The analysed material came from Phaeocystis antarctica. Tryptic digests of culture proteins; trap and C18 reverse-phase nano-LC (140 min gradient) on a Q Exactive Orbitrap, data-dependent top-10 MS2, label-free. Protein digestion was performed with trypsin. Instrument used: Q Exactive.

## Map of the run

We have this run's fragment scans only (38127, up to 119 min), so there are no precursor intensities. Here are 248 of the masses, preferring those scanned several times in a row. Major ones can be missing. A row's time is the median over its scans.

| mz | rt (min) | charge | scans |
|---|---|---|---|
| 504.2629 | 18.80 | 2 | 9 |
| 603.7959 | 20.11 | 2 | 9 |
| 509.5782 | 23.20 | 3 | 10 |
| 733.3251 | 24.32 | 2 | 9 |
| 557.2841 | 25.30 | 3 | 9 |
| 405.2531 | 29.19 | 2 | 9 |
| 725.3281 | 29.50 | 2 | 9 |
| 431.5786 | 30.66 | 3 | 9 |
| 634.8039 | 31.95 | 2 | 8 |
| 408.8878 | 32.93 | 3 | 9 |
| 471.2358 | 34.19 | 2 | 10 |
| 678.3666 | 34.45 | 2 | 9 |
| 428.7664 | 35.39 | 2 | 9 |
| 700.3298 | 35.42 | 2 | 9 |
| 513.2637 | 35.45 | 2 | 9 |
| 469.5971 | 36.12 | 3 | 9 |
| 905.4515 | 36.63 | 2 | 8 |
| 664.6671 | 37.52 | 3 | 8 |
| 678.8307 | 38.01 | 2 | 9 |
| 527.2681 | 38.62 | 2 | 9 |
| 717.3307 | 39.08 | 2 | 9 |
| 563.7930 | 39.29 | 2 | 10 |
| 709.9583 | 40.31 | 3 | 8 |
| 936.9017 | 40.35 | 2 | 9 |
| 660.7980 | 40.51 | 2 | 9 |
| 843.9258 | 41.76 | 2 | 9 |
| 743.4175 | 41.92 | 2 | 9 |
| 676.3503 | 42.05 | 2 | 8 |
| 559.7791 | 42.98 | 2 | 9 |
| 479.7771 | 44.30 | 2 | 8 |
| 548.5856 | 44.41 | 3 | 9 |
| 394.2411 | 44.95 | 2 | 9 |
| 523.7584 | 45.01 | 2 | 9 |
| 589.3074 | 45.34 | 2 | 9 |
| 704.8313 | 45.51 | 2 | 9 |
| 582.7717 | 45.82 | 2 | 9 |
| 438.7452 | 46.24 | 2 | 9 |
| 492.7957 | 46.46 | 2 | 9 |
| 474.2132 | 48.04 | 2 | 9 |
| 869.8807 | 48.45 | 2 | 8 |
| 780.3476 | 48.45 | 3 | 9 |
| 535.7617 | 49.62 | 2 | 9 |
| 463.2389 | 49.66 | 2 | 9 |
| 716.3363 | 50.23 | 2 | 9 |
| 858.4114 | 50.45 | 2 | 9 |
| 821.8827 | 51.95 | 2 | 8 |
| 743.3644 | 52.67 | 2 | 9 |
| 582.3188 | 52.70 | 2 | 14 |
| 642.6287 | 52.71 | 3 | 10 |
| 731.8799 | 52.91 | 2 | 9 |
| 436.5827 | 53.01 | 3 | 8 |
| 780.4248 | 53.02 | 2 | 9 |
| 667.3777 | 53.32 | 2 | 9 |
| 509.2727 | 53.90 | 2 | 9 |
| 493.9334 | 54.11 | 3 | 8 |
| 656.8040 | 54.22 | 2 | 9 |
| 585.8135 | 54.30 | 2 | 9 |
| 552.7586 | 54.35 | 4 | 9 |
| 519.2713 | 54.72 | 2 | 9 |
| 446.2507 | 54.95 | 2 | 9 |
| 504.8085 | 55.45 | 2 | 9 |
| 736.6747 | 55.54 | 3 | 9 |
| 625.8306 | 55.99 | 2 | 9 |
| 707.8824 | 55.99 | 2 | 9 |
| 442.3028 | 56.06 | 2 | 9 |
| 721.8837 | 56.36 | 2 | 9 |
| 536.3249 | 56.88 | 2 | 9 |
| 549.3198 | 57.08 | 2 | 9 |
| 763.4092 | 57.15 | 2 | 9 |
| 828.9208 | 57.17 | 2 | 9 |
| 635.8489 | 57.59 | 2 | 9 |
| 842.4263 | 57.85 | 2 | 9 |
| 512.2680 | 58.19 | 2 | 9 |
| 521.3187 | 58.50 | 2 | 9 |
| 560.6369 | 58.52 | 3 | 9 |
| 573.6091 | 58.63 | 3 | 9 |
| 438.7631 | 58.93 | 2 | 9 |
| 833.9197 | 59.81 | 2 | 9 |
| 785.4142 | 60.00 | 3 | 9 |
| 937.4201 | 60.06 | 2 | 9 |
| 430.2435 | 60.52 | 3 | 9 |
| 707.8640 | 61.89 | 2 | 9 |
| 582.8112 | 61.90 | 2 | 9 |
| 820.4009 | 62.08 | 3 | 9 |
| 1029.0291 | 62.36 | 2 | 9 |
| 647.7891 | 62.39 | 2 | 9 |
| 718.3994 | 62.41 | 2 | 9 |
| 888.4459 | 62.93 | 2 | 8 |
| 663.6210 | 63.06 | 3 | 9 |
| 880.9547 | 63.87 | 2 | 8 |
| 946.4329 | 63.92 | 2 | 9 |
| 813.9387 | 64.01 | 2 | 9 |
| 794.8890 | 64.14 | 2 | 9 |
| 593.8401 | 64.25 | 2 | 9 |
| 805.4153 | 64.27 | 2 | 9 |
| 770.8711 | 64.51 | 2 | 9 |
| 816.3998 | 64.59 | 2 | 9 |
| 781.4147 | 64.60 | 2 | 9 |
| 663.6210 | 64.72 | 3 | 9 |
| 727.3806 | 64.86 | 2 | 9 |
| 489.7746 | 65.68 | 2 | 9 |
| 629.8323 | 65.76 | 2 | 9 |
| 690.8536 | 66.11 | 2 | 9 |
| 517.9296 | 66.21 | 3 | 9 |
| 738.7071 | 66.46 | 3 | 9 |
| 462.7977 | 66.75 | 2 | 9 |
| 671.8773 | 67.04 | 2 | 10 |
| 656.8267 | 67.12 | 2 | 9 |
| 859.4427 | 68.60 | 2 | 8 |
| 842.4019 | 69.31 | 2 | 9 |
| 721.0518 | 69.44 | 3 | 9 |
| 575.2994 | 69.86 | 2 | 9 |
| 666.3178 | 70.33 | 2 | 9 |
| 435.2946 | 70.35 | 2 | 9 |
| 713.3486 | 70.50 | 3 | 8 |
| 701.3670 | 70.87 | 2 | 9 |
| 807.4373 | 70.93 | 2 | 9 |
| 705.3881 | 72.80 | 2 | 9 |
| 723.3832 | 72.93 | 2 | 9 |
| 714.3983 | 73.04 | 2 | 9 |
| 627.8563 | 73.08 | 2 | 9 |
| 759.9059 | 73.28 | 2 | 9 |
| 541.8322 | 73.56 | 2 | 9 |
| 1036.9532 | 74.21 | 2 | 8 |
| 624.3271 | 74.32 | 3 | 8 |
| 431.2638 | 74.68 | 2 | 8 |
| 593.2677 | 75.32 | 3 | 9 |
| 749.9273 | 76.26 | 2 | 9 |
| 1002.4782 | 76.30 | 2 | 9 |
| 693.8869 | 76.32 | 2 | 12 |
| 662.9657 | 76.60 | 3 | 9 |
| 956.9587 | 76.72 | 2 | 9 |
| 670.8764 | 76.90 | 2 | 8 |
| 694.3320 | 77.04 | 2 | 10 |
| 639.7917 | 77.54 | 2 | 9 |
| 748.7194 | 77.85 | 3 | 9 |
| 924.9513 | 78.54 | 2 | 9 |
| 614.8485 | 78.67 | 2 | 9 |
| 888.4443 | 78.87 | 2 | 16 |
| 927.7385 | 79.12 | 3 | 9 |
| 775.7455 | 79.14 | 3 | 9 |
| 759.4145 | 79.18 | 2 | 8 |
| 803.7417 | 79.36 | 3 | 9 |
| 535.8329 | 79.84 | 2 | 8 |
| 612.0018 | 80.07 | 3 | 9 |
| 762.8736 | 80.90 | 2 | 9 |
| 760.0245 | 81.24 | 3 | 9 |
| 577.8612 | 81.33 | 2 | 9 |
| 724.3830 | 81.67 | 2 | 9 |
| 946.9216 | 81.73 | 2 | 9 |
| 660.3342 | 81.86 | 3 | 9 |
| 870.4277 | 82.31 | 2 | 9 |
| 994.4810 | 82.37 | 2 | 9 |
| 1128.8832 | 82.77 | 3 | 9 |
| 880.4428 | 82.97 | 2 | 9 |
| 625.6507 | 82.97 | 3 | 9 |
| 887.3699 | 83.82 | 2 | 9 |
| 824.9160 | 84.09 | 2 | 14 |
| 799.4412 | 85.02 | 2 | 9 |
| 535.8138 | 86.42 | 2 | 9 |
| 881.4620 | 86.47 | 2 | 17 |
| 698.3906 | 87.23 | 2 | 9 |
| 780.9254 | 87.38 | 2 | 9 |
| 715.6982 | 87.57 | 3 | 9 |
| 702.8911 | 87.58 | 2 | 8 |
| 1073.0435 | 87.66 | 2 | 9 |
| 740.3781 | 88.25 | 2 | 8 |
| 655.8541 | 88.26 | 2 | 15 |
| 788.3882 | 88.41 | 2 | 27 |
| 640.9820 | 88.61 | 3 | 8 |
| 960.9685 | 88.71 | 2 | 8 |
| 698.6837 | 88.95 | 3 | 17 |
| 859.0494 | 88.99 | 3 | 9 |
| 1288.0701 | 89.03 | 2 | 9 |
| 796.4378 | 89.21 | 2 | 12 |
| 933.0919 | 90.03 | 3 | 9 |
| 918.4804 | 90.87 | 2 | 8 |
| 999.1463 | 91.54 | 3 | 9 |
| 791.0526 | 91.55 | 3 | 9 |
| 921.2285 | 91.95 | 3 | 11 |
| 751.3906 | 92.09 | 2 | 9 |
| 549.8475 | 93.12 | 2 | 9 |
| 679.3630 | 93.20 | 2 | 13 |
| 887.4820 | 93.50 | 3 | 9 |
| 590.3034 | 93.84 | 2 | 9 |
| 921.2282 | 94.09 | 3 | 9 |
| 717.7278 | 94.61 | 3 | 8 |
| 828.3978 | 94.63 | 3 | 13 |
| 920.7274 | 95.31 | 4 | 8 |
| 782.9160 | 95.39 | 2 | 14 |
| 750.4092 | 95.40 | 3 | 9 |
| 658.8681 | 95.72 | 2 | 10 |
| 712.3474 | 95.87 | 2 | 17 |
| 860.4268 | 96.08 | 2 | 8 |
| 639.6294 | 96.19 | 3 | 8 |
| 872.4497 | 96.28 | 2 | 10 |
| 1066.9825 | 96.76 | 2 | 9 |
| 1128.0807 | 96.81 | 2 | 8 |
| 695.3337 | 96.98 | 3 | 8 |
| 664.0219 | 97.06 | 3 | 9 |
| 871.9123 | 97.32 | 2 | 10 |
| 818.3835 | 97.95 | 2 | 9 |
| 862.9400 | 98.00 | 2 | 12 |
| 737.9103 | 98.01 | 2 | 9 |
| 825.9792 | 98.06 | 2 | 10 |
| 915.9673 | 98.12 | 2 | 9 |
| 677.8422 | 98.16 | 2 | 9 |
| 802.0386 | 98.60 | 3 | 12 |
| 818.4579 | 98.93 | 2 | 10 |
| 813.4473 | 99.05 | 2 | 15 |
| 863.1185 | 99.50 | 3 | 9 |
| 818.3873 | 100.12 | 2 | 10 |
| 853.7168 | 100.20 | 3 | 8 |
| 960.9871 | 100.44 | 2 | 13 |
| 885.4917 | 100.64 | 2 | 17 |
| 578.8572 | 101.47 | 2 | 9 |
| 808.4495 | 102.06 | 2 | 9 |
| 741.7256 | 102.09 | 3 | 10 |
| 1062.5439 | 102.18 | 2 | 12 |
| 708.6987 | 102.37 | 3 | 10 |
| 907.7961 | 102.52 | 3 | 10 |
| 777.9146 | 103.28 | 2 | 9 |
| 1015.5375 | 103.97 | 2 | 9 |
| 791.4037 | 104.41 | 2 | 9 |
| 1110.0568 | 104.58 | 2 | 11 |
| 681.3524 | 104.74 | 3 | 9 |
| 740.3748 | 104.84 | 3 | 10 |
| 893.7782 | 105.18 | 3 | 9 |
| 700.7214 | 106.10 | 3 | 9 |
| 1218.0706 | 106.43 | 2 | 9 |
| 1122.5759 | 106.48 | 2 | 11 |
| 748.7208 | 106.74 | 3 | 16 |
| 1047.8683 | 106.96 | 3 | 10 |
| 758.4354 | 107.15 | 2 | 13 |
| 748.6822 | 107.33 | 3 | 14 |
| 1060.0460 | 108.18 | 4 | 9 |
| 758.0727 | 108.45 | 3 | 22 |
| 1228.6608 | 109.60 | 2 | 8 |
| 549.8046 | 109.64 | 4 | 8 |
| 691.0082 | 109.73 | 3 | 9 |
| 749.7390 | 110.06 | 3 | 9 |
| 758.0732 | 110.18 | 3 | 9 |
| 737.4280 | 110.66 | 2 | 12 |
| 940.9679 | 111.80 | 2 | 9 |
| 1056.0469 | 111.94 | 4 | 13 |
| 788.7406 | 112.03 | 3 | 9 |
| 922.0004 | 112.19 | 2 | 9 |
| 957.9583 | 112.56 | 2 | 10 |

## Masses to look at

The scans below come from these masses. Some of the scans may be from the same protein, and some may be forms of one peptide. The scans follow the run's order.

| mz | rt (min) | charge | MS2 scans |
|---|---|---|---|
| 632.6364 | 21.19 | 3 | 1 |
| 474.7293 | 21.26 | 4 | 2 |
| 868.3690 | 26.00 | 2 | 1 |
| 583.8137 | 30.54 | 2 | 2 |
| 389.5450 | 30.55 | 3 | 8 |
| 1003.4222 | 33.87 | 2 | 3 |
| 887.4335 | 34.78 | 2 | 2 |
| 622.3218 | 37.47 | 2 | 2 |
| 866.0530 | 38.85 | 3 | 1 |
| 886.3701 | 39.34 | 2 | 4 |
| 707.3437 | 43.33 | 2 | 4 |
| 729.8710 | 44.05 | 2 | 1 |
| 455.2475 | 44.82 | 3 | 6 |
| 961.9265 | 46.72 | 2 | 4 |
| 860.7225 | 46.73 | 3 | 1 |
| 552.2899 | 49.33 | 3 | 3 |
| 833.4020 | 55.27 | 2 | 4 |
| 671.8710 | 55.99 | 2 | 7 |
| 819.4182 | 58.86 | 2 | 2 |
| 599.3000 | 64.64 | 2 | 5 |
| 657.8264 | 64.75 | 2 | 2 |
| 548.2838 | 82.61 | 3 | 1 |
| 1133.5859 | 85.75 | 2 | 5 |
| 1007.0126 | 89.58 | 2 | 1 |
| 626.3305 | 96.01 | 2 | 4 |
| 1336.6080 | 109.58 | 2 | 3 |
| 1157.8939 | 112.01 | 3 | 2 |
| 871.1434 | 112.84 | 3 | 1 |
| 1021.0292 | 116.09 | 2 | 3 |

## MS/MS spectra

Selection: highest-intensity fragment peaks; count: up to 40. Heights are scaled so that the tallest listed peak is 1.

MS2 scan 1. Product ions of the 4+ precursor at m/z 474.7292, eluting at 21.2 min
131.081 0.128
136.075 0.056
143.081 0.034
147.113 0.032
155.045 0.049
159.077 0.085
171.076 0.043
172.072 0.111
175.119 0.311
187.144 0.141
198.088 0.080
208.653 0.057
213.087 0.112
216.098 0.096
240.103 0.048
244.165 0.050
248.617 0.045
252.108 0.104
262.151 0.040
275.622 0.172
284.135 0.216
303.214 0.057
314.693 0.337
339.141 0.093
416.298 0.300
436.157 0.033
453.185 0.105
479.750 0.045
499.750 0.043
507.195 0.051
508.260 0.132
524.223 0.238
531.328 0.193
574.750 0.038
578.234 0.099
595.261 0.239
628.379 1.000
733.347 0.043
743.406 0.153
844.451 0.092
Peak annotations: 131.08 (int(SA-CO)) | 143.08 (int(AA)) | 159.08 (int(SA)) | 172.07 (int(GN)) | 175.12 (y1) | 198.09 (int(QS-H2O)) | 208.65 (y3++) | 213.09 (int(DP)) | 216.10 (int(QS)) | 252.11 (int(NH)) | 303.21 (y2) | 314.69 (y5++) | 339.14 (b3) | 416.30 (y3) | 436.16 (b4-NH3) | 453.19 (b4) | 479.75 (y8++) | 499.75 (y9-NH3++) | 507.20 (b5-NH3) | 508.26 (y9++) | 524.22 (b5) | 531.33 (y4) | 578.23 (b6-NH3) | 595.26 (b6) | 628.38 (y5) | 743.41 (y6) | 844.45 (y7)
Peptide candidates:
  SNHNAAQSAGNTDPDLKR, 99%

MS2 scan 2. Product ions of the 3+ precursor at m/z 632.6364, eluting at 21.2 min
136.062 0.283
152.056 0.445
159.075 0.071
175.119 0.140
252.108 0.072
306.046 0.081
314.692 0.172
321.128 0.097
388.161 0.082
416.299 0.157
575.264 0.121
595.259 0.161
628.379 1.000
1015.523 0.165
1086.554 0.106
Same neutral mass as scan 1, in a different charge state and at about the same time. The peaks in common include that scan's b6, y1, y3, y5 and y5++.
Peak annotations: 159.08 (int(SA)) | 175.12 (y1) | 252.11 (int(NH)) | 314.69 (y5++) | 321.13 (b3-H2O) | 416.30 (y3) | 595.26 (b6) | 628.38 (y5) | 1015.52 (y9) | 1086.55 (y10)
Peptide candidates:
  SNHNAAQSAGNTDPDLKR, 90%

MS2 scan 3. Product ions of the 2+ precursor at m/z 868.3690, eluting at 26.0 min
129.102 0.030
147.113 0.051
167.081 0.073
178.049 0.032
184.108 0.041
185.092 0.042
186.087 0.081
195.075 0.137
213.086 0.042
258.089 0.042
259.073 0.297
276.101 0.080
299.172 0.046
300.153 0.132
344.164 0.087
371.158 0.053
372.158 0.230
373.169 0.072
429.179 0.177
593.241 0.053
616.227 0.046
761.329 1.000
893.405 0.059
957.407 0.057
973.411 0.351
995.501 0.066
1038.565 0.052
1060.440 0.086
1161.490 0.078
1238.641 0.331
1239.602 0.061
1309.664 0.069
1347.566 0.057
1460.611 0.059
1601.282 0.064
Peak annotations: 129.10 (y1-H2O) | 147.11 (y1) | 167.08 (int(SP-H2O)) | 185.09 (int(SP)) | 213.09 (int(PD)) | 258.09 (b2-H2O) | 259.07 (b2-NH3) | 276.10 (b2) | 300.15 (int(LGE)) | 371.16 (int(DPAS)) | 372.16 (b3-NH3) | 373.17 (y3-H2O) | 429.18 (b4-NH3) | 593.24 (y5) | 761.33 (y7) | 957.41 (b9-H2O) | 973.41 (y9) | 1060.44 (y10) | 1161.49 (y11) | 1347.57 (y13)
Peptide candidates:
  QM(ox)LGETSPDPASDEDK, 99%

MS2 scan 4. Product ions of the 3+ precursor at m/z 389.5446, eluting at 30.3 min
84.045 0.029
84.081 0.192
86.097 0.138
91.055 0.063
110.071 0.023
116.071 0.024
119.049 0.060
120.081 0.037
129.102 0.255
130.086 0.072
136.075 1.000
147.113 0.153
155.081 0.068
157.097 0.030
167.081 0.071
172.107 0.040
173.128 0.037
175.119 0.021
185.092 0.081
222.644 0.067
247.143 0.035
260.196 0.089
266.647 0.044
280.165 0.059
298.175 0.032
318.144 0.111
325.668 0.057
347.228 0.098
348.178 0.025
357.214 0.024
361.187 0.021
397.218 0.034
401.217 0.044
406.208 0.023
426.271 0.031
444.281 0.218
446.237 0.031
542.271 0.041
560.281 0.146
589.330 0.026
Peak annotations: 84.08 (Imm-K-NH3) | 86.10 (Imm-L/I) | 129.10 (y1-H2O) | 130.09 (y1-NH3) | 136.08 (Imm-Y) | 147.11 (y1) | 155.08 (int(PG)) | 157.10 (int(PS-CO)) | 167.08 (int(PS-H2O)) | 185.09 (int(PS)) | 222.64 (y4++) | 260.20 (y2) | 280.17 (int(PSL-H2O)) | 298.18 (int(PSL)) | 318.14 (int(PGY)) | 347.23 (y3) | 397.22 (b5) | 426.27 (y4-H2O) | 444.28 (y4) | 446.24 (int(KPGY)) | 542.27 (b6-H2O) | 560.28 (b6) | 589.33 (y5-H2O)
Peptide candidates:
  GGKPGYYPSLK, 99%

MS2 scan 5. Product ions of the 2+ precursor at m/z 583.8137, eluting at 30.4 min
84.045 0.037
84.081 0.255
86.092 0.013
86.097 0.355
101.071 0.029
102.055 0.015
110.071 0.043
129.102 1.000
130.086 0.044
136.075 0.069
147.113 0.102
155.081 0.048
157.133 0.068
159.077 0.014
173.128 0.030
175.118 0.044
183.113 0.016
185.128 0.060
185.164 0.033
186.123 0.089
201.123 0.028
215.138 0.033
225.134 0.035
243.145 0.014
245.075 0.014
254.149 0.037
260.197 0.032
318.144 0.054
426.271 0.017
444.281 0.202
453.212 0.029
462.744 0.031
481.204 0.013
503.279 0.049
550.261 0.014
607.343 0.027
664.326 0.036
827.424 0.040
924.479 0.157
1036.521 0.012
Same neutral mass as scan 4, at another charge and at about the same time. Recurring here: scan 4's y1, y2 and y4.
Peak annotations: 84.08 (Imm-K-NH3) | 86.10 (Imm-L/I) | 129.10 (y1-H2O) | 130.09 (y1-NH3) | 136.08 (Imm-Y) | 147.11 (y1) | 225.13 (b3-H2O) | 243.15 (b3) | 260.20 (y2) | 318.14 (int(PGY)) | 426.27 (y4-H2O) | 444.28 (y4) | 462.74 (y8++) | 481.20 (int(PGYY)) | 607.34 (y5) | 827.42 (y7) | 924.48 (y8)
Peptide candidates:
  GGKPGYYPSLK, 99%

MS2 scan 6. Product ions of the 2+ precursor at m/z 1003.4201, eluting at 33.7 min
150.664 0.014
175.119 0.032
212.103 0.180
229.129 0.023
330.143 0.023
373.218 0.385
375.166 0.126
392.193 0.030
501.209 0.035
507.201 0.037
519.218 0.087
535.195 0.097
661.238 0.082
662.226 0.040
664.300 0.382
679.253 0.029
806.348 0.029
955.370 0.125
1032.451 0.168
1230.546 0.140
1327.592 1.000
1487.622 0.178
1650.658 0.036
Peak annotations: 175.12 (y1) | 212.10 (int(PN)) | 373.22 (y3) | 375.17 (int(PNY)) | 501.21 (b5-H2O) | 519.22 (b5) | 535.20 (int(PNYC(cam))) | 661.24 (b6-H2O) | 662.23 (b6-NH3) | 664.30 (y12++) | 679.25 (b6) | 806.35 (y7) | 1230.55 (y11) | 1327.59 (y12) | 1487.62 (y13)
Peptide candidates:
  GSPNYC(cam)PPTPESC(cam)ADPTR, 90%

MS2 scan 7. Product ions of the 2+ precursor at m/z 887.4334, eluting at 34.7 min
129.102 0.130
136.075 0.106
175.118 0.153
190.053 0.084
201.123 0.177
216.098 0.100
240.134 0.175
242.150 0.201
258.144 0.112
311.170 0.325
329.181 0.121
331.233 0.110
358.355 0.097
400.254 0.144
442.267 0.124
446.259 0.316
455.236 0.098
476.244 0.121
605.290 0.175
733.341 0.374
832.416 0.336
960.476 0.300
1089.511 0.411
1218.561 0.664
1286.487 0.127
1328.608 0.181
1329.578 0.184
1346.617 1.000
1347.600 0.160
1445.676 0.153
Peak annotations: 175.12 (y1) | 216.10 (int(GSA)) | 240.13 (b3-H2O) | 258.14 (b3) | 311.17 (b4-H2O) | 329.18 (b4) | 476.24 (y4) | 605.29 (y5) | 733.34 (y6) | 832.42 (y7) | 960.48 (y8) | 1089.51 (y9) | 1218.56 (y10) | 1328.61 (y11-H2O) | 1329.58 (y11-NH3) | 1346.62 (y11) | 1445.68 (y12)
Peptide candidates:
  LGSAVQEEQVQEEATR, 99%

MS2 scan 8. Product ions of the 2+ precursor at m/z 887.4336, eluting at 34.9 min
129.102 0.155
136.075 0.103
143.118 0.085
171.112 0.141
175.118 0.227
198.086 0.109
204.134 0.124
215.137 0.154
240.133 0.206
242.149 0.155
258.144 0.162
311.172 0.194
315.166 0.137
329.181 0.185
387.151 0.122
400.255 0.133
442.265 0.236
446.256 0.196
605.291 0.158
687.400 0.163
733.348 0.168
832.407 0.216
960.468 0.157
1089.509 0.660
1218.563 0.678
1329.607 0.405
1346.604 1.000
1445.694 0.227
Same precursor as scan 7 and at about the same time. Recurring here: scan 7's y5, y6, y7, y8, y9, y10, y11 and y12.
Peak annotations: 143.12 (a2) | 171.11 (b2) | 175.12 (y1) | 240.13 (b3-H2O) | 258.14 (b3) | 311.17 (b4-H2O) | 315.17 (int(GSAV)) | 329.18 (b4) | 387.15 (int(QEE)) | 605.29 (y5) | 733.35 (y6) | 832.41 (y7) | 960.47 (y8) | 1089.51 (y9) | 1218.56 (y10) | 1329.61 (y11-NH3) | 1346.60 (y11) | 1445.69 (y12)
Peptide candidates:
  LGSAVQEEQVQEEATR, 99%

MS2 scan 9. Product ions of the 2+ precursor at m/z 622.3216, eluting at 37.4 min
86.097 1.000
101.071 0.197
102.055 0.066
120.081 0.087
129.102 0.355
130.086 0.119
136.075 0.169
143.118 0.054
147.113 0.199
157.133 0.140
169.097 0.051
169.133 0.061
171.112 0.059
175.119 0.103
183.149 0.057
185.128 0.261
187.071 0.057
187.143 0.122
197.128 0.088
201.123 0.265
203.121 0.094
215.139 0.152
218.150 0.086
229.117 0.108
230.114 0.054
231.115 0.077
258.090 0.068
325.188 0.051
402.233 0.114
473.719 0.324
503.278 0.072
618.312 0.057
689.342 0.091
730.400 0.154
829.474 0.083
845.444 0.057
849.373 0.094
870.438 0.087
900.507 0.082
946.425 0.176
Peak annotations: 86.10 (Imm-L/I) | 129.10 (y1-H2O) | 130.09 (y1-NH3) | 147.11 (y1) | 157.13 (a2) | 185.13 (b2) | 187.07 (int(AD)) | 201.12 (y2-NH3) | 218.15 (y2) | 258.09 (int(PC(cam))) | 402.23 (y4) | 473.72 (y9++) | 503.28 (y5) | 618.31 (y6) | 689.34 (y7) | 849.37 (y8) | 946.43 (y9)
Peptide candidates:
  ALIPC(cam)ADTPSAK, 99%

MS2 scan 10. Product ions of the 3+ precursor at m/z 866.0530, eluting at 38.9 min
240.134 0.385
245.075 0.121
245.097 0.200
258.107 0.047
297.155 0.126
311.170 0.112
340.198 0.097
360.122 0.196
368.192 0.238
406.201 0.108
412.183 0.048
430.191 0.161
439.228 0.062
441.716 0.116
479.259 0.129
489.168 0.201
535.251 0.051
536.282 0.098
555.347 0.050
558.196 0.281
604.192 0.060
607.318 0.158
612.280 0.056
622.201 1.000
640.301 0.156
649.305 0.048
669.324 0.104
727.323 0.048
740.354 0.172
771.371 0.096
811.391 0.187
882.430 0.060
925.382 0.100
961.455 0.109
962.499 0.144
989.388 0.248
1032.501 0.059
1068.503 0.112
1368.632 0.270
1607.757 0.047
Peak annotations: 240.13 (int(APA)) | 245.08 (y2-H2O) | 245.10 (int(PM(ox))) | 258.11 (int(AAD)) | 297.16 (int(GAPA)) | 311.17 (int(APAA)) | 360.12 (int(PM(ox)D)) | 368.19 (int(PAAGA)) | 406.20 (b9++) | 412.18 (b4-H2O) | 430.19 (b4) | 441.72 (b10++) | 479.26 (int(PAAPAA)) | 604.19 (y5-H2O) | 612.28 (b14-NH3++) | 622.20 (y5) | 640.30 (b15-H2O++) | 649.31 (b15++) | 669.32 (b7) | 740.35 (b8) | 811.39 (b9) | 882.43 (b10) | 925.38 (y10-CH4SO) | 989.39 (y10) | 1068.50 (b12) | 1368.63 (b16) | 1607.76 (b19)
Peptide candidates:
  KDDAPAAAAAADATGAPAAPAAGAPM(ox)DED, 90%

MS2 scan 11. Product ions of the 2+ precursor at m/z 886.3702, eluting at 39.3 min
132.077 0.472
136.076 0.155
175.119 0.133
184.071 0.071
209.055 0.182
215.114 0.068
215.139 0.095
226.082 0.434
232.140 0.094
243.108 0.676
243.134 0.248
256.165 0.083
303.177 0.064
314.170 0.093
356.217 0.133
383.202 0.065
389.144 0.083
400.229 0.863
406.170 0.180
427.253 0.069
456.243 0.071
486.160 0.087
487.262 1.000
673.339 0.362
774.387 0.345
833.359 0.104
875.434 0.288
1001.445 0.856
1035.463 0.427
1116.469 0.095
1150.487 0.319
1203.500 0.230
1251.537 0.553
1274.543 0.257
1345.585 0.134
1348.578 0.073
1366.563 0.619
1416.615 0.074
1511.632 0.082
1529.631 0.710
Peak annotations: 136.08 (Imm-Y) | 175.12 (y1) | 215.11 (a2) | 226.08 (b2-NH3) | 232.14 (y2) | 243.11 (b2) | 303.18 (y3) | 383.20 (y4-NH3) | 389.14 (b3-NH3) | 400.23 (y4) | 406.17 (b3) | 487.26 (y5) | 673.34 (y6) | 774.39 (y7) | 875.43 (y8) | 1035.46 (y9) | 1150.49 (y10) | 1251.54 (y11) | 1366.56 (y12) | 1529.63 (y13)
Peptide candidates:
  NQYDTDC(cam)TTWSPAGR, 99%

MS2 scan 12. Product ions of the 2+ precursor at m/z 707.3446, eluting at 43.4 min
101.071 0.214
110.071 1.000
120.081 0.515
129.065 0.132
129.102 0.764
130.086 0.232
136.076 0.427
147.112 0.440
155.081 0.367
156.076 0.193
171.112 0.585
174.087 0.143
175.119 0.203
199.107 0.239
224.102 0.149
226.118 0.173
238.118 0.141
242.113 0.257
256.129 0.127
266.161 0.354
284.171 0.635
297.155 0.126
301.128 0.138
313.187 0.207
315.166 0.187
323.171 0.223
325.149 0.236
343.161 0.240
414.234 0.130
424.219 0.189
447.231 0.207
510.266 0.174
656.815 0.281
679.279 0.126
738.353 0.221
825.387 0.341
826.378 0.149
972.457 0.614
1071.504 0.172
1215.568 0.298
Peak annotations: 101.07 (int(GA-CO)) | 110.07 (Imm-H) | 120.08 (Imm-F) | 129.07 (int(GA)) | 129.10 (y1-H2O) | 130.09 (y1-NH3) | 136.08 (Imm-Y) | 147.11 (y1) | 155.08 (int(PG)) | 171.11 (a2) | 199.11 (b2) | 224.10 (int(PGS-H2O)) | 238.12 (b3-H2O) | 242.11 (int(PGS)) | 256.13 (b3) | 266.16 (y2-H2O) | 284.17 (y2) | 301.13 (int(YH)) | 315.17 (a4) | 325.15 (b4-H2O) | 343.16 (b4) | 424.22 (b5-H2O) | 447.23 (y3) | 656.82 (y12++) | 738.35 (y6) | 825.39 (y7) | 972.46 (y8) | 1215.57 (y11)
Peptide candidates:
  TPGSVFSGAYYHK, 99%

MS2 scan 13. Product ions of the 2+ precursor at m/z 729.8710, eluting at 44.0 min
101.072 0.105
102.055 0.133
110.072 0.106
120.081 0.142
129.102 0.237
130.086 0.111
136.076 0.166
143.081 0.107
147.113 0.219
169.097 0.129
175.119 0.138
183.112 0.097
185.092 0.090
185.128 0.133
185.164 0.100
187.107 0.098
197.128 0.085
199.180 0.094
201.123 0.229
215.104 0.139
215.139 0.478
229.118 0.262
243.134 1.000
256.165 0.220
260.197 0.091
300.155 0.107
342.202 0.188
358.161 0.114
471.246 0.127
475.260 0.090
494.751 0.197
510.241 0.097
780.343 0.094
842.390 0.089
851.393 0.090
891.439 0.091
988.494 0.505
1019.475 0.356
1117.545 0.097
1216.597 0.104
Peak annotations: 101.07 (Imm-Q) | 102.06 (a1) | 175.12 (y1) | 215.14 (a2) | 243.13 (b2) | 1216.60 (y10)
Peptide candidates:
  ELQAQAVTWQER, 45%
  something unlisted, 55%

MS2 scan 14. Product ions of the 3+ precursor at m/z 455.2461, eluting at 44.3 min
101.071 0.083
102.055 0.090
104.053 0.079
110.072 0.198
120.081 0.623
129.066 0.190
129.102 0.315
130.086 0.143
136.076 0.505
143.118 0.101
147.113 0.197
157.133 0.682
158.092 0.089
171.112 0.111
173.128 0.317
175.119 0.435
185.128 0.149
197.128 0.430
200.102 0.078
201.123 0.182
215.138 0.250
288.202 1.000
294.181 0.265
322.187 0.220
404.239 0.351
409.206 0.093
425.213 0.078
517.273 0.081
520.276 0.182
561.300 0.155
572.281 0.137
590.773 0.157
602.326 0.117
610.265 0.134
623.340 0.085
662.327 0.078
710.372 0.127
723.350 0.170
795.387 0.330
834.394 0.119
Peak annotations: 101.07 (Imm-Q) | 102.06 (a1) | 120.08 (Imm-F) | 158.09 (y1-NH3) | 175.12 (y1) | 215.14 (a2) | 288.20 (y2) | 322.19 (y5-NH3++) | 404.24 (y6++) | 517.27 (y8-NH3++) | 520.28 (int(DFK(me2)T)) | 561.30 (y9++)
Peptide candidates:
  EIAQDFK(me2)TDLR, 35%
  something unlisted, 65%

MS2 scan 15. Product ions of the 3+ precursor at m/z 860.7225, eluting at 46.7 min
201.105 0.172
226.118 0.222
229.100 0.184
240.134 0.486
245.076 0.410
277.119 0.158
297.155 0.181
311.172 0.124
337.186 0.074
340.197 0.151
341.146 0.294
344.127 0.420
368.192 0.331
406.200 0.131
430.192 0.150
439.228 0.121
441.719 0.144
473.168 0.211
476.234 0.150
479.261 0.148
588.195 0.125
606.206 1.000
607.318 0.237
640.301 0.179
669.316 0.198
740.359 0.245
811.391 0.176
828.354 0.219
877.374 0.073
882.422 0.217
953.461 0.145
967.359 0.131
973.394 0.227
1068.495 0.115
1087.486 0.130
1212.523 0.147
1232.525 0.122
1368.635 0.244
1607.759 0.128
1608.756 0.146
Against scan 10, the neutral mass is about 15.99 Da lighter. Recurring here: scan 10's b8, b9, b9++, b10, b10++, b12, b16 and b19. Shifted by that mass: that scan's y5 to 606.21, y10 to 973.39.
Peak annotations: 201.11 (int(PM-CO)) | 226.12 (b2-H2O) | 229.10 (int(PM)) | 240.13 (int(APA)) | 245.08 (y2-H2O) | 297.16 (int(GAPA)) | 311.17 (int(APAA)) | 337.19 (int(PAAP)) | 341.15 (b3-H2O) | 344.13 (int(PMD)) | 368.19 (int(PAAGA)) | 406.20 (b9++) | 430.19 (b4) | 441.72 (b10++) | 473.17 (int(PMDE)) | 479.26 (int(PAAPAA)) | 588.20 (y5-H2O) | 606.21 (y5) | 640.30 (b15-H2O++) | 669.32 (b7) | 740.36 (b8) | 811.39 (b9) | 882.42 (b10) | 953.46 (b11) | 973.39 (y10) | 1068.50 (b12) | 1212.52 (y13) | 1368.64 (b16) | 1607.76 (b19) | 1608.76 (b19 13C)
Peptide candidates:
  KDDAPAAAAAADATGAPAAPAAGAPMDED, 90%

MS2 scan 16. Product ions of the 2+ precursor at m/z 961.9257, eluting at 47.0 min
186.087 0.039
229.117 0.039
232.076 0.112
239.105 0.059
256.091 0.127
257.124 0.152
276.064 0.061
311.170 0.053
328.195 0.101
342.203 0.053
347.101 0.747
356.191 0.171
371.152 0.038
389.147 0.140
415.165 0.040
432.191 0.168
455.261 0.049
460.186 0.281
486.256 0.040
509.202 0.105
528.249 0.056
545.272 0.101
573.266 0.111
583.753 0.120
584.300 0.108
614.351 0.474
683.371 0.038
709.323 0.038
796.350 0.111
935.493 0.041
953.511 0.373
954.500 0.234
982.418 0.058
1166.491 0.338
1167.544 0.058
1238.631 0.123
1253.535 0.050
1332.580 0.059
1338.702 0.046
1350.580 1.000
Peak annotations: 229.12 (int(DL)) | 232.08 (b2) | 276.06 (int(C(cam)D)) | 342.20 (int(DLL)) | 347.10 (b3) | 389.15 (int(C(cam)DL)) | 432.19 (a4) | 460.19 (b4) | 509.20 (y4) | 545.27 (a5) | 573.27 (b5) | 583.75 (y11++) | 709.32 (y6) | 796.35 (y7) | 982.42 (y9) | 1166.49 (y11) | 1253.54 (y12) | 1332.58 (y13-H2O) | 1350.58 (y13)
Peptide candidates:
  AC(cam)DLLPSPSGESTVDC(cam)SK, 99%

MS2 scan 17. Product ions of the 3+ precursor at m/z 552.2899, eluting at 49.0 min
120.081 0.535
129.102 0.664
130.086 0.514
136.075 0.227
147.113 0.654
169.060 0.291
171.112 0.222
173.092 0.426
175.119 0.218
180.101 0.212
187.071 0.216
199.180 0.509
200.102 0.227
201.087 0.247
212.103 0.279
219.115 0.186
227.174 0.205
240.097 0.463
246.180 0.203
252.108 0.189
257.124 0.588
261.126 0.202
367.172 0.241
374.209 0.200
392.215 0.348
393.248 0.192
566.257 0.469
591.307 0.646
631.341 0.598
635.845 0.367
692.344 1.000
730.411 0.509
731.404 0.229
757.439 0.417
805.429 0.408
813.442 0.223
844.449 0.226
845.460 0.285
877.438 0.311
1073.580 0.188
Peak annotations: 120.08 (Imm-F) | 129.10 (y1-H2O) | 130.09 (y1-NH3) | 147.11 (y1) | 169.06 (b2-NH3) | 240.10 (b3-NH3) | 246.18 (y2) | 257.12 (b3) | 367.17 (b4-H2O) | 393.25 (y3) | 566.26 (b6-NH3) | 635.85 (y11++) | 757.44 (y6)
Peptide candidates:
  QGAQPTDTVHNIFVK, 90%

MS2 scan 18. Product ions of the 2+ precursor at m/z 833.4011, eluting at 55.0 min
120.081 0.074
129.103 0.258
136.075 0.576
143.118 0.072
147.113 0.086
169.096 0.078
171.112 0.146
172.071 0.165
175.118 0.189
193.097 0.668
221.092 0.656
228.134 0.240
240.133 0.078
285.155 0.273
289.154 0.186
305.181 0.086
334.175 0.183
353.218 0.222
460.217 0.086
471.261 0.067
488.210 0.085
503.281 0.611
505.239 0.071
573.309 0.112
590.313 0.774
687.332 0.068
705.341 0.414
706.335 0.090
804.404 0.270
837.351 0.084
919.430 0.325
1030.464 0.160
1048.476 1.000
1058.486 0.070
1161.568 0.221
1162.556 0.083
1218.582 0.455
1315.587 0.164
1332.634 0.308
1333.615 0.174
Peak annotations: 129.10 (y1-H2O) | 136.08 (Imm-Y) | 143.12 (int(GI-CO)) | 147.11 (y1) | 171.11 (int(GI)) | 172.07 (int(NG)) | 193.10 (a2) | 221.09 (b2) | 228.13 (int(LN)) | 285.16 (int(LNG)) | 305.18 (y3) | 334.18 (b3) | 460.22 (y9++) | 488.21 (b5-NH3) | 503.28 (y5) | 505.24 (b5) | 590.31 (y6) | 687.33 (y7-H2O) | 705.34 (y7) | 804.40 (y8) | 919.43 (y9) | 1030.46 (y10-H2O) | 1048.48 (y10) | 1058.49 (b10-H2O) | 1161.57 (y11) | 1218.58 (y12) | 1315.59 (y13-NH3) | 1332.63 (y13)
Peptide candidates:
  GYLNGIEDVDSPTGTK, 99%

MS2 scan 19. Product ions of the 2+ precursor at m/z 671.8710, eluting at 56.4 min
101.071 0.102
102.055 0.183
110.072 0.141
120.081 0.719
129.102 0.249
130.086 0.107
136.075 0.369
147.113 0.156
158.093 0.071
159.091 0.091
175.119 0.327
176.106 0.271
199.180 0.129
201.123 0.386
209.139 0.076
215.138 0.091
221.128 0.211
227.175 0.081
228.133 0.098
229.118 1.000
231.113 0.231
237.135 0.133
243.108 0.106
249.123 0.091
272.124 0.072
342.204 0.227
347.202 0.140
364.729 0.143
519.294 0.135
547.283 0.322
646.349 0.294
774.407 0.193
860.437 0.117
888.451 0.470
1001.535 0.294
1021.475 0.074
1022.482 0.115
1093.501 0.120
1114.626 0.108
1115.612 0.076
Peak annotations: no ion series assigned
Peptide candidates: unidentified

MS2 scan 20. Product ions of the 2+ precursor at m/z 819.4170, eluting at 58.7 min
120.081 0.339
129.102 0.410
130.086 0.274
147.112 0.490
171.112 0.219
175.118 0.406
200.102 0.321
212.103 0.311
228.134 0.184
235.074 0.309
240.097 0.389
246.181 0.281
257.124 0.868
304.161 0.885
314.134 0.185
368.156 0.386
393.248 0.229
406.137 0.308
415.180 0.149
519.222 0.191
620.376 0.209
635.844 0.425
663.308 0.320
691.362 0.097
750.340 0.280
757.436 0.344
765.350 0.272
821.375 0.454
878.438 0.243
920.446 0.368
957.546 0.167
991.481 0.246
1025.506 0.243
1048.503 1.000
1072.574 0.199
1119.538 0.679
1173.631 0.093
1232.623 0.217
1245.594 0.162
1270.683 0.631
Relative to scan 17, the neutral mass is about 17.03 Da lighter. Shared peaks include scan 17's y1, y2, y3, y6 and y11++. Moved by the same mass: that scan's b3 to 240.10.
Peak annotations: 120.08 (Imm-F) | 129.10 (y1-H2O) | 130.09 (y1-NH3) | 147.11 (y1) | 212.10 (a3) | 240.10 (b3) | 246.18 (y2) | 257.12 (int(GAQ)) | 314.13 (int(PTD)) | 368.16 (b4) | 393.25 (y3) | 415.18 (int(PTDT)) | 620.38 (y5) | 635.84 (y11++) | 691.36 (y12-NH3++) | 757.44 (y6) | 957.55 (y8) | 1072.57 (y9) | 1173.63 (y10) | 1245.59 (b12) | 1270.68 (y11)
Peptide candidates:
  (pyro)-QGAQPTDTVHNIFVK, 99%

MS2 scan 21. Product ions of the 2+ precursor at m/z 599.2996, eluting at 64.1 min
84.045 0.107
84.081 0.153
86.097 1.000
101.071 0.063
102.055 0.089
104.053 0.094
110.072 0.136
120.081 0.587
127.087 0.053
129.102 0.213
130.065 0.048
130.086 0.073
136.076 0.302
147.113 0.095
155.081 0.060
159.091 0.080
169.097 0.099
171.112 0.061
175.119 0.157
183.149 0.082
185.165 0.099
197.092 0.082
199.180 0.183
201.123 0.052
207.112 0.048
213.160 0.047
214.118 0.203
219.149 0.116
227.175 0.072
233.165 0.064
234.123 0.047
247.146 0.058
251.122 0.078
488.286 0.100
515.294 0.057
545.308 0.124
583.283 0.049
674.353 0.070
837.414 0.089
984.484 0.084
Peak annotations: 84.05 (Imm-E-H2O) | 86.10 (Imm-L/I) | 102.06 (Imm-E) | 120.08 (Imm-F) | 136.08 (Imm-Y) | 171.11 (int(LG)) | 175.12 (y1) | 234.12 (a3) | 545.31 (b6) | 674.35 (b7) | 837.41 (b8)
Peptide candidates:
  GGFLGIEYEGR, 90%

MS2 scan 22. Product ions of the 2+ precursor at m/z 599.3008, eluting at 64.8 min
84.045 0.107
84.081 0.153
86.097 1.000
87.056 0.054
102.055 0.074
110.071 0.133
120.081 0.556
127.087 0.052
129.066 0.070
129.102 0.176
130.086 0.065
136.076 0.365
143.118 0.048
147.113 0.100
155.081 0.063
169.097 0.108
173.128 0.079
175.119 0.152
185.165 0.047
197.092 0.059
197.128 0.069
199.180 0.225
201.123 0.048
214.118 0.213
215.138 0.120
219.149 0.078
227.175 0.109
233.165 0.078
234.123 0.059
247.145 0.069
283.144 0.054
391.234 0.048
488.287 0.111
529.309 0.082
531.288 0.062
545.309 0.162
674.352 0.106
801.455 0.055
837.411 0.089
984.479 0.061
The same precursor as scan 21. Shared peaks include scan 21's b6, b7, b8 and y1.
Peak annotations: 84.05 (Imm-E-H2O) | 86.10 (Imm-L/I) | 87.06 (a2) | 102.06 (Imm-E) | 120.08 (Imm-F) | 136.08 (Imm-Y) | 175.12 (y1) | 234.12 (a3) | 545.31 (b6) | 674.35 (b7) | 837.41 (b8)
Peptide candidates:
  GGFLGIEYEGR, 85%
  something unlisted, 15%

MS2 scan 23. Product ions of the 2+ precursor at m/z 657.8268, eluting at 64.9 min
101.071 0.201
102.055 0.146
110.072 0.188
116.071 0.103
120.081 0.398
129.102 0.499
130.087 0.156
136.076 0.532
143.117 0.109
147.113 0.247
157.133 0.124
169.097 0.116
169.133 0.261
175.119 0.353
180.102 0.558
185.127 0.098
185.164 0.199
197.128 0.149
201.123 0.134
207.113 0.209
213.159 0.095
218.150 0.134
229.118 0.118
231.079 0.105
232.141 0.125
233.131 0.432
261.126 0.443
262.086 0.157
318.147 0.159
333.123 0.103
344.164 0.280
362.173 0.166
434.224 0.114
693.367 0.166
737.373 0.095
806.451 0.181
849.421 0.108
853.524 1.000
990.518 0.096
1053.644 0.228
Peak annotations: 120.08 (Imm-F) | 175.12 (y1) | 231.08 (b2-CH4SO) | 232.14 (y2) | 693.37 (y7) | 806.45 (y8)
Peptide candidates:
  M(ox)M(ox)TILGVGTFGR, 55%
  something unlisted, 45%

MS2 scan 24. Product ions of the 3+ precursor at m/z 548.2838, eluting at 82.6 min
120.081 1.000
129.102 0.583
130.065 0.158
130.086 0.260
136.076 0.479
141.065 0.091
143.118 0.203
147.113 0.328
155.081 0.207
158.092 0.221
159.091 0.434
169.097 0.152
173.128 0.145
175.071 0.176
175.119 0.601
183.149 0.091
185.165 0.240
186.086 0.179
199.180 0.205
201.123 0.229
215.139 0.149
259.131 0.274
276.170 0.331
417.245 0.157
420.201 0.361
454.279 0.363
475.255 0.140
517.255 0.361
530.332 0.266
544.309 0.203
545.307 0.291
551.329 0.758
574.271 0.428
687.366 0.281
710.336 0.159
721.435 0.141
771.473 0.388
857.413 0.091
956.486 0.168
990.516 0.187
Peak annotations: 120.08 (Imm-F) | 158.09 (y1-NH3) | 175.07 (a2) | 175.12 (y1) | 259.13 (y5++) | 420.20 (y4) | 517.26 (y5) | 574.27 (y6) | 687.37 (y7) | 857.41 (b8) | 956.49 (b9) | 990.52 (y10)
Peptide candidates:
  DSSLIHGFVLGPGMGR, 99%

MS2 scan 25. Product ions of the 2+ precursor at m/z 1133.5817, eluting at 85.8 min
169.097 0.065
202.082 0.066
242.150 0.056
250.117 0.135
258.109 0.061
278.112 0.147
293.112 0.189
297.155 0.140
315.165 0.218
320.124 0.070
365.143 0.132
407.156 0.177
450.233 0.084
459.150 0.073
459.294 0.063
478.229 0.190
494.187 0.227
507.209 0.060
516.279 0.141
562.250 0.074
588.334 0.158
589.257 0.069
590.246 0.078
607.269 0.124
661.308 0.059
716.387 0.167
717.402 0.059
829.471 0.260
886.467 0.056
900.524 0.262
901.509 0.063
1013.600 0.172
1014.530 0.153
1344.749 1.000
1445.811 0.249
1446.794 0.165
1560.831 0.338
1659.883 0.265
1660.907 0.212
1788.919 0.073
Peak annotations: 169.10 (int(PA)) | 202.08 (int(SN)) | 242.15 (int(LQ)) | 250.12 (int(NY-CO)) | 258.11 (int(QE)) | 278.11 (int(NY)) | 293.11 (int(YE)) | 297.16 (b3-H2O) | 315.17 (b3) | 365.14 (int(SNY)) | 407.16 (int(NYE)) | 450.23 (a4) | 459.29 (y4) | 478.23 (b4) | 494.19 (int(SNYE)) | 507.21 (int(YEVD)) | 516.28 (int(PAYLA)) | 588.33 (y5) | 589.26 (b5-H2O) | 590.25 (b5-NH3) | 607.27 (b5) | 716.39 (y6) | 829.47 (y7) | 886.47 (y16-NH3++) | 900.52 (y8) | 1013.60 (y9) | 1344.75 (y12) | 1445.81 (y13) | 1560.83 (y14) | 1659.88 (y15) | 1788.92 (y16)
Peptide candidates:
  LSNYEVDTPAYLALQEQIAK, 99%

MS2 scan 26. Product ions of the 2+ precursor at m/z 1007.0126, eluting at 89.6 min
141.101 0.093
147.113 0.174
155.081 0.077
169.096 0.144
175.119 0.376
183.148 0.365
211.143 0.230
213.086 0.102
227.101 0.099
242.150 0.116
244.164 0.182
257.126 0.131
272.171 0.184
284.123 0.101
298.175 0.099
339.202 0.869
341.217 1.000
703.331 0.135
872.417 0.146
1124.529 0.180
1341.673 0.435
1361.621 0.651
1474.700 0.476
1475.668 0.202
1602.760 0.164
Peak annotations: 147.11 (y1) | 183.15 (int(PL-CO)) | 211.14 (int(PL)) | 242.15 (int(LQ)) | 244.16 (y2) | 298.18 (b3) | 339.20 (int(PLQ)) | 341.22 (y3) | 872.42 (y8) | 1361.62 (y12) | 1474.70 (y13) | 1602.76 (y14)
Peptide candidates:
  LSPLQIC(cam)TDLGLC(cam)SNPPK, 90%

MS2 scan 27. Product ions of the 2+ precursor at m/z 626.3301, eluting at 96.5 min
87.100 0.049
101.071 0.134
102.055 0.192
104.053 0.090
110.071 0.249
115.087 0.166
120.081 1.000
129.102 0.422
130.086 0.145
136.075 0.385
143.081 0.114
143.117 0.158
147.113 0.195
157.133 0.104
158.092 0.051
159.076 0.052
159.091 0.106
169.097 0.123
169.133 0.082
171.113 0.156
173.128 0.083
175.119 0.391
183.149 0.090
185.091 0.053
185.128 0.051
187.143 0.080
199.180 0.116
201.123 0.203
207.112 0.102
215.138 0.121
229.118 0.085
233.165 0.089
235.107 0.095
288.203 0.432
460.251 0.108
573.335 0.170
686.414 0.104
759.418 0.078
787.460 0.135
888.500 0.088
Peak annotations: 102.06 (a1) | 120.08 (Imm-F) | 143.12 (int(LG-CO)) | 158.09 (y1-NH3) | 171.11 (int(LG)) | 175.12 (y1) | 187.14 (int(TL-CO)) | 201.12 (int(DL-CO)) | 207.11 (int(SF-CO)) | 215.14 (int(TL)) | 229.12 (int(DL)) | 235.11 (int(SF)) | 288.20 (y2) | 460.25 (y4) | 573.34 (y5) | 686.41 (y6) | 787.46 (y7)
Peptide candidates:
  ESFTTLLGDLR, 99%

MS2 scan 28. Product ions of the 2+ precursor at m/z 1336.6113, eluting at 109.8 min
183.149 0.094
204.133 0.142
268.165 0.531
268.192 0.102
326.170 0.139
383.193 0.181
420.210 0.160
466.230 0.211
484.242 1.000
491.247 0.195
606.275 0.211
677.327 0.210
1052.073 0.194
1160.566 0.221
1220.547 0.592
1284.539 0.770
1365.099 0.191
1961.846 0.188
Peak annotations: 204.13 (y2) | 268.17 (int(LPG)) | 326.17 (b3) | 383.19 (b4) | 420.21 (y4) | 484.24 (int(PGITD)) | 491.25 (y5) | 606.28 (y6) | 677.33 (int(PLGFFD)) | 1220.55 (y12-CH4SO) | 1284.54 (y12)
Peptide candidates:
  DLPGITDPLGFFDPM(ox)GFTEDASEGK, 90%

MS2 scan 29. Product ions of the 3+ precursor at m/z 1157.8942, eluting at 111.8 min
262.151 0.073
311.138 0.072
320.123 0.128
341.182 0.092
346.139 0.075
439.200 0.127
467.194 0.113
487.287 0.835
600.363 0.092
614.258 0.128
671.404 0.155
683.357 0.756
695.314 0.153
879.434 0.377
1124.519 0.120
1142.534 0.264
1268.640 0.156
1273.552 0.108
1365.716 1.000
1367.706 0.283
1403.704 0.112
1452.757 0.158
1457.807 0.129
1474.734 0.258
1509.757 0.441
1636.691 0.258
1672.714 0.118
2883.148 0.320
Peak annotations: 320.12 (b3) | 341.18 (int(PTAA)) | 467.19 (b4) | 487.29 (y5) | 600.36 (y6) | 614.26 (b5) | 671.40 (y7) | 683.36 (y13++) | 695.31 (int(PPAQWD)) | 1124.52 (b11-H2O) | 1142.53 (b11) | 1268.64 (y12) | 1273.55 (b12) | 1365.72 (y13) | 1452.76 (y14) | 1509.76 (y15) | 1636.69 (b15)
Peptide candidates:
  FGDFFGSSPTVMFSEIAAAGSPPAQWDALPTAAK, 90%

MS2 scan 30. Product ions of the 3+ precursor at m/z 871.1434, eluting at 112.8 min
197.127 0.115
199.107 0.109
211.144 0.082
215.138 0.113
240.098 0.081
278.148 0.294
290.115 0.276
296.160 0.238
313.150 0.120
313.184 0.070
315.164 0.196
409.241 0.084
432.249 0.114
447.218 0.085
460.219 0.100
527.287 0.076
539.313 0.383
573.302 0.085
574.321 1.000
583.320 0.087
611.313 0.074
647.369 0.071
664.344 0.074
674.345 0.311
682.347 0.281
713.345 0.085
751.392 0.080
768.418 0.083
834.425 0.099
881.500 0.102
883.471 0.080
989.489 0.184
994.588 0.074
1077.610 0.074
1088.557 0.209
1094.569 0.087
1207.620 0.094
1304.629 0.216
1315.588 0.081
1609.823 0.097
Peak annotations: 240.10 (b2-NH3) | 315.16 (y3-H2O) | 447.22 (y4) | 674.35 (y6) | 751.39 (b7-NH3) | 768.42 (b7) | 881.50 (b8) | 989.49 (y9) | 994.59 (b9) | 1088.56 (y10) | 1304.63 (y12)
Peptide candidates:
  QQLSPLTLLTLVSEVDTVNLNEGK, 90%

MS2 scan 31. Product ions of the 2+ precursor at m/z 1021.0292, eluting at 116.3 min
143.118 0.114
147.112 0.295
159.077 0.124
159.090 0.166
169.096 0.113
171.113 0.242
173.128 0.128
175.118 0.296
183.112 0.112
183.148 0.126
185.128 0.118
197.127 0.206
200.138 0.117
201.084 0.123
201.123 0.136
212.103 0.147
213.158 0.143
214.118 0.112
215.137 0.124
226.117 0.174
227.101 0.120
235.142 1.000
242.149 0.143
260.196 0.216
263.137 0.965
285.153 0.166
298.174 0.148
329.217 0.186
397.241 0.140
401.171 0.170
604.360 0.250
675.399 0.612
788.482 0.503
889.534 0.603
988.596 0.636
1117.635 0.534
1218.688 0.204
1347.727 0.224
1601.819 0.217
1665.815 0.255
Peak annotations: 143.12 (int(IG-CO)) | 147.11 (y1) | 171.11 (int(IG)) | 173.13 (int(VT-CO)) | 183.11 (int(VT-H2O)) | 185.13 (int(LA)) | 197.13 (int(TL-H2O)) | 201.12 (int(VT)) | 213.16 (int(VI)) | 215.14 (int(TL)) | 235.14 (a2) | 260.20 (y2) | 263.14 (b2) | 285.15 (int(IGGG)) | 604.36 (y6) | 675.40 (y7) | 788.48 (y8) | 889.53 (y9) | 988.60 (y10) | 1117.64 (y11) | 1218.69 (y12) | 1347.73 (y13) | 1601.82 (y17-CH4SO) | 1665.82 (y17)
Peptide candidates:
  YVIGGGM(ox)ETEVTLATSGVLK, 99%

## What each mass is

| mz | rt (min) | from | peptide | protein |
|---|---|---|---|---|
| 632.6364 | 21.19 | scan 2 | SNHNAAQSAGNTDPDLKR | T-complex protein 1 subunit alpha (A0A7S0EXG9) |
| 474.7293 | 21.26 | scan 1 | SNHNAAQSAGNTDPDLKR | T-complex protein 1 subunit alpha (A0A7S0EXG9) |
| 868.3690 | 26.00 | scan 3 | QM(ox)LGETSPDPASDEDK | DUF305 domain-containing protein (A0A7S0EDW2) |
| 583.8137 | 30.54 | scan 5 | GGKPGYYPSLK | Chlorophyll a-b binding protein, chloroplastic (A0A7S0EGL1) |
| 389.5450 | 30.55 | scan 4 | GGKPGYYPSLK | Chlorophyll a-b binding protein, chloroplastic (A0A7S0EGL1) |
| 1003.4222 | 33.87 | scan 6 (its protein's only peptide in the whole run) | GSPNYC(cam)PPTPESC(cam)ADPTR | Uncharacterized protein (A0A7S0HVT3) (rests on one peptide) |
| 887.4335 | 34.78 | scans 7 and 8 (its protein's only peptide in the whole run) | LGSAVQEEQVQEEATR | Protochlorophyllide reductase (A0A7S0HXR4) (rests on one peptide) |
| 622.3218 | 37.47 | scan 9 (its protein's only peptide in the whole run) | ALIPC(cam)ADTPSAK | Peptidase M1 leukotriene A4 hydrolase/aminopeptidase C-terminal domain-containing protein (A0A7S0DVZ4) (rests on one peptide) |
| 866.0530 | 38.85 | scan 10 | KDDAPAAAAAADATGAPAAPAAGAPM(ox)DED | Proteasome subunit alpha type (A0A7S0EGJ9) |
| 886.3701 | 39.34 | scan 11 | NQYDTDC(cam)TTWSPAGR | Proteasome subunit alpha type (A0A7S0EGJ9) |
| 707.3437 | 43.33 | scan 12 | TPGSVFSGAYYHK | Mitochondrial outer membrane protein porin (A0A7S0HNL0) |
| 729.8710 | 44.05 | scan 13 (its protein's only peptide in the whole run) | ELQAQAVTWQER (only a guess) | PHD-type domain-containing protein (A0A7S0HX19), if the peptide is right (rests on one peptide) |
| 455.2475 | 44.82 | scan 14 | EIAQDFK(me2)TDLR (only a guess) | Histone H3 (A0A7S0NEQ0), if the peptide is right |
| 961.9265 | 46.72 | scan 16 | AC(cam)DLLPSPSGESTVDC(cam)SK | Peptidase A1 domain-containing protein (A0A6T7MWQ6) |
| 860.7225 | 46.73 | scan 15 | KDDAPAAAAAADATGAPAAPAAGAPMDED | Proteasome subunit alpha type (A0A7S0EGJ9) |
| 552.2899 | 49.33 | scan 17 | QGAQPTDTVHNIFVK | rps16 |
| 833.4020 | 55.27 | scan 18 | GYLNGIEDVDSPTGTK | DUF305 domain-containing protein (A0A7S0EDW2) |
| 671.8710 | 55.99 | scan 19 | unlabelled | - |
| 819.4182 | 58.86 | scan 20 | (pyro)-QGAQPTDTVHNIFVK | rps16 |
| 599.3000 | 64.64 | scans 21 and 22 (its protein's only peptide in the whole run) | GGFLGIEYEGR | PX domain-containing protein (A0A7S0HSS2) (rests on one peptide) |
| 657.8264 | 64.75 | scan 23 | M(ox)M(ox)TILGVGTFGR (uncertain) | cGMP-dependent protein kinase (A0A7S0EK06), if the peptide is right |
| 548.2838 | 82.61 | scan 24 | DSSLIHGFVLGPGMGR | T-complex protein 1 subunit alpha (A0A7S0EXG9) |
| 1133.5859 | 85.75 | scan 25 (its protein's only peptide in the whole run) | LSNYEVDTPAYLALQEQIAK | psaF (rests on one peptide) |
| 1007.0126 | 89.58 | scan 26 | LSPLQIC(cam)TDLGLC(cam)SNPPK | Peptidase A1 domain-containing protein (A0A6T7MWQ6) |
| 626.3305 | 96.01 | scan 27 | ESFTTLLGDLR | cGMP-dependent protein kinase (A0A7S0EK06) |
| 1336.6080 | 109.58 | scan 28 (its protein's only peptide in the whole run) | DLPGITDPLGFFDPM(ox)GFTEDASEGK | Uncharacterized protein (A0A7S0I2E6) (rests on one peptide) |
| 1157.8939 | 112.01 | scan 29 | FGDFFGSSPTVMFSEIAAAGSPPAQWDALPTAAK | Chlorophyll a-b binding protein, chloroplastic (A0A7S0EGL1) |
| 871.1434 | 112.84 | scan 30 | QQLSPLTLLTLVSEVDTVNLNEGK | Mitochondrial outer membrane protein porin (A0A7S0HNL0) |
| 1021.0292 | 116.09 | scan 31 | YVIGGGM(ox)ETEVTLATSGVLK | Mitochondrial outer membrane protein porin (A0A7S0HNL0) |

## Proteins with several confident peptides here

- Scans 1, 2 and 24: 2 peptides of T-complex protein 1 subunit alpha (PANT1444_LOCUS13719, A0A7S0EXG9). These scans cover residues 209-224 and 473-490 of its 546 residues.
- Scans 3 and 18: 2 peptides of DUF305 domain-containing protein (PANT1444_LOCUS6710, A0A7S0EDW2). These scans cover residues 79-94 and 173-188 of its 350 residues.
- Scans 4, 5 and 29: 2 peptides of Chlorophyll a-b binding protein, chloroplastic (PANT1444_LOCUS7748, A0A7S0EGL1). These scans cover residues 212-245 and 272-282 of its 363 residues.
- Scans 10, 11 and 15: 2 peptides of Proteasome subunit alpha type (PANT1444_LOCUS8122, A0A7S0EGJ9). These scans cover residues 11-25 and 245-273 of its 273 residues.
- Scans 12, 30 and 31: 3 peptides of Mitochondrial outer membrane protein porin (PANT1444_LOCUS14266, A0A7S0HNL0). These scans cover residues 80-99, 208-220 and 272-295 of its 306 residues.
- Scans 16 and 26: 2 peptides of Peptidase A1 domain-containing protein (PANT1444_LOCUS971, A0A6T7MWQ6). These scans cover residues 324-341 and 375-392 of its 469 residues.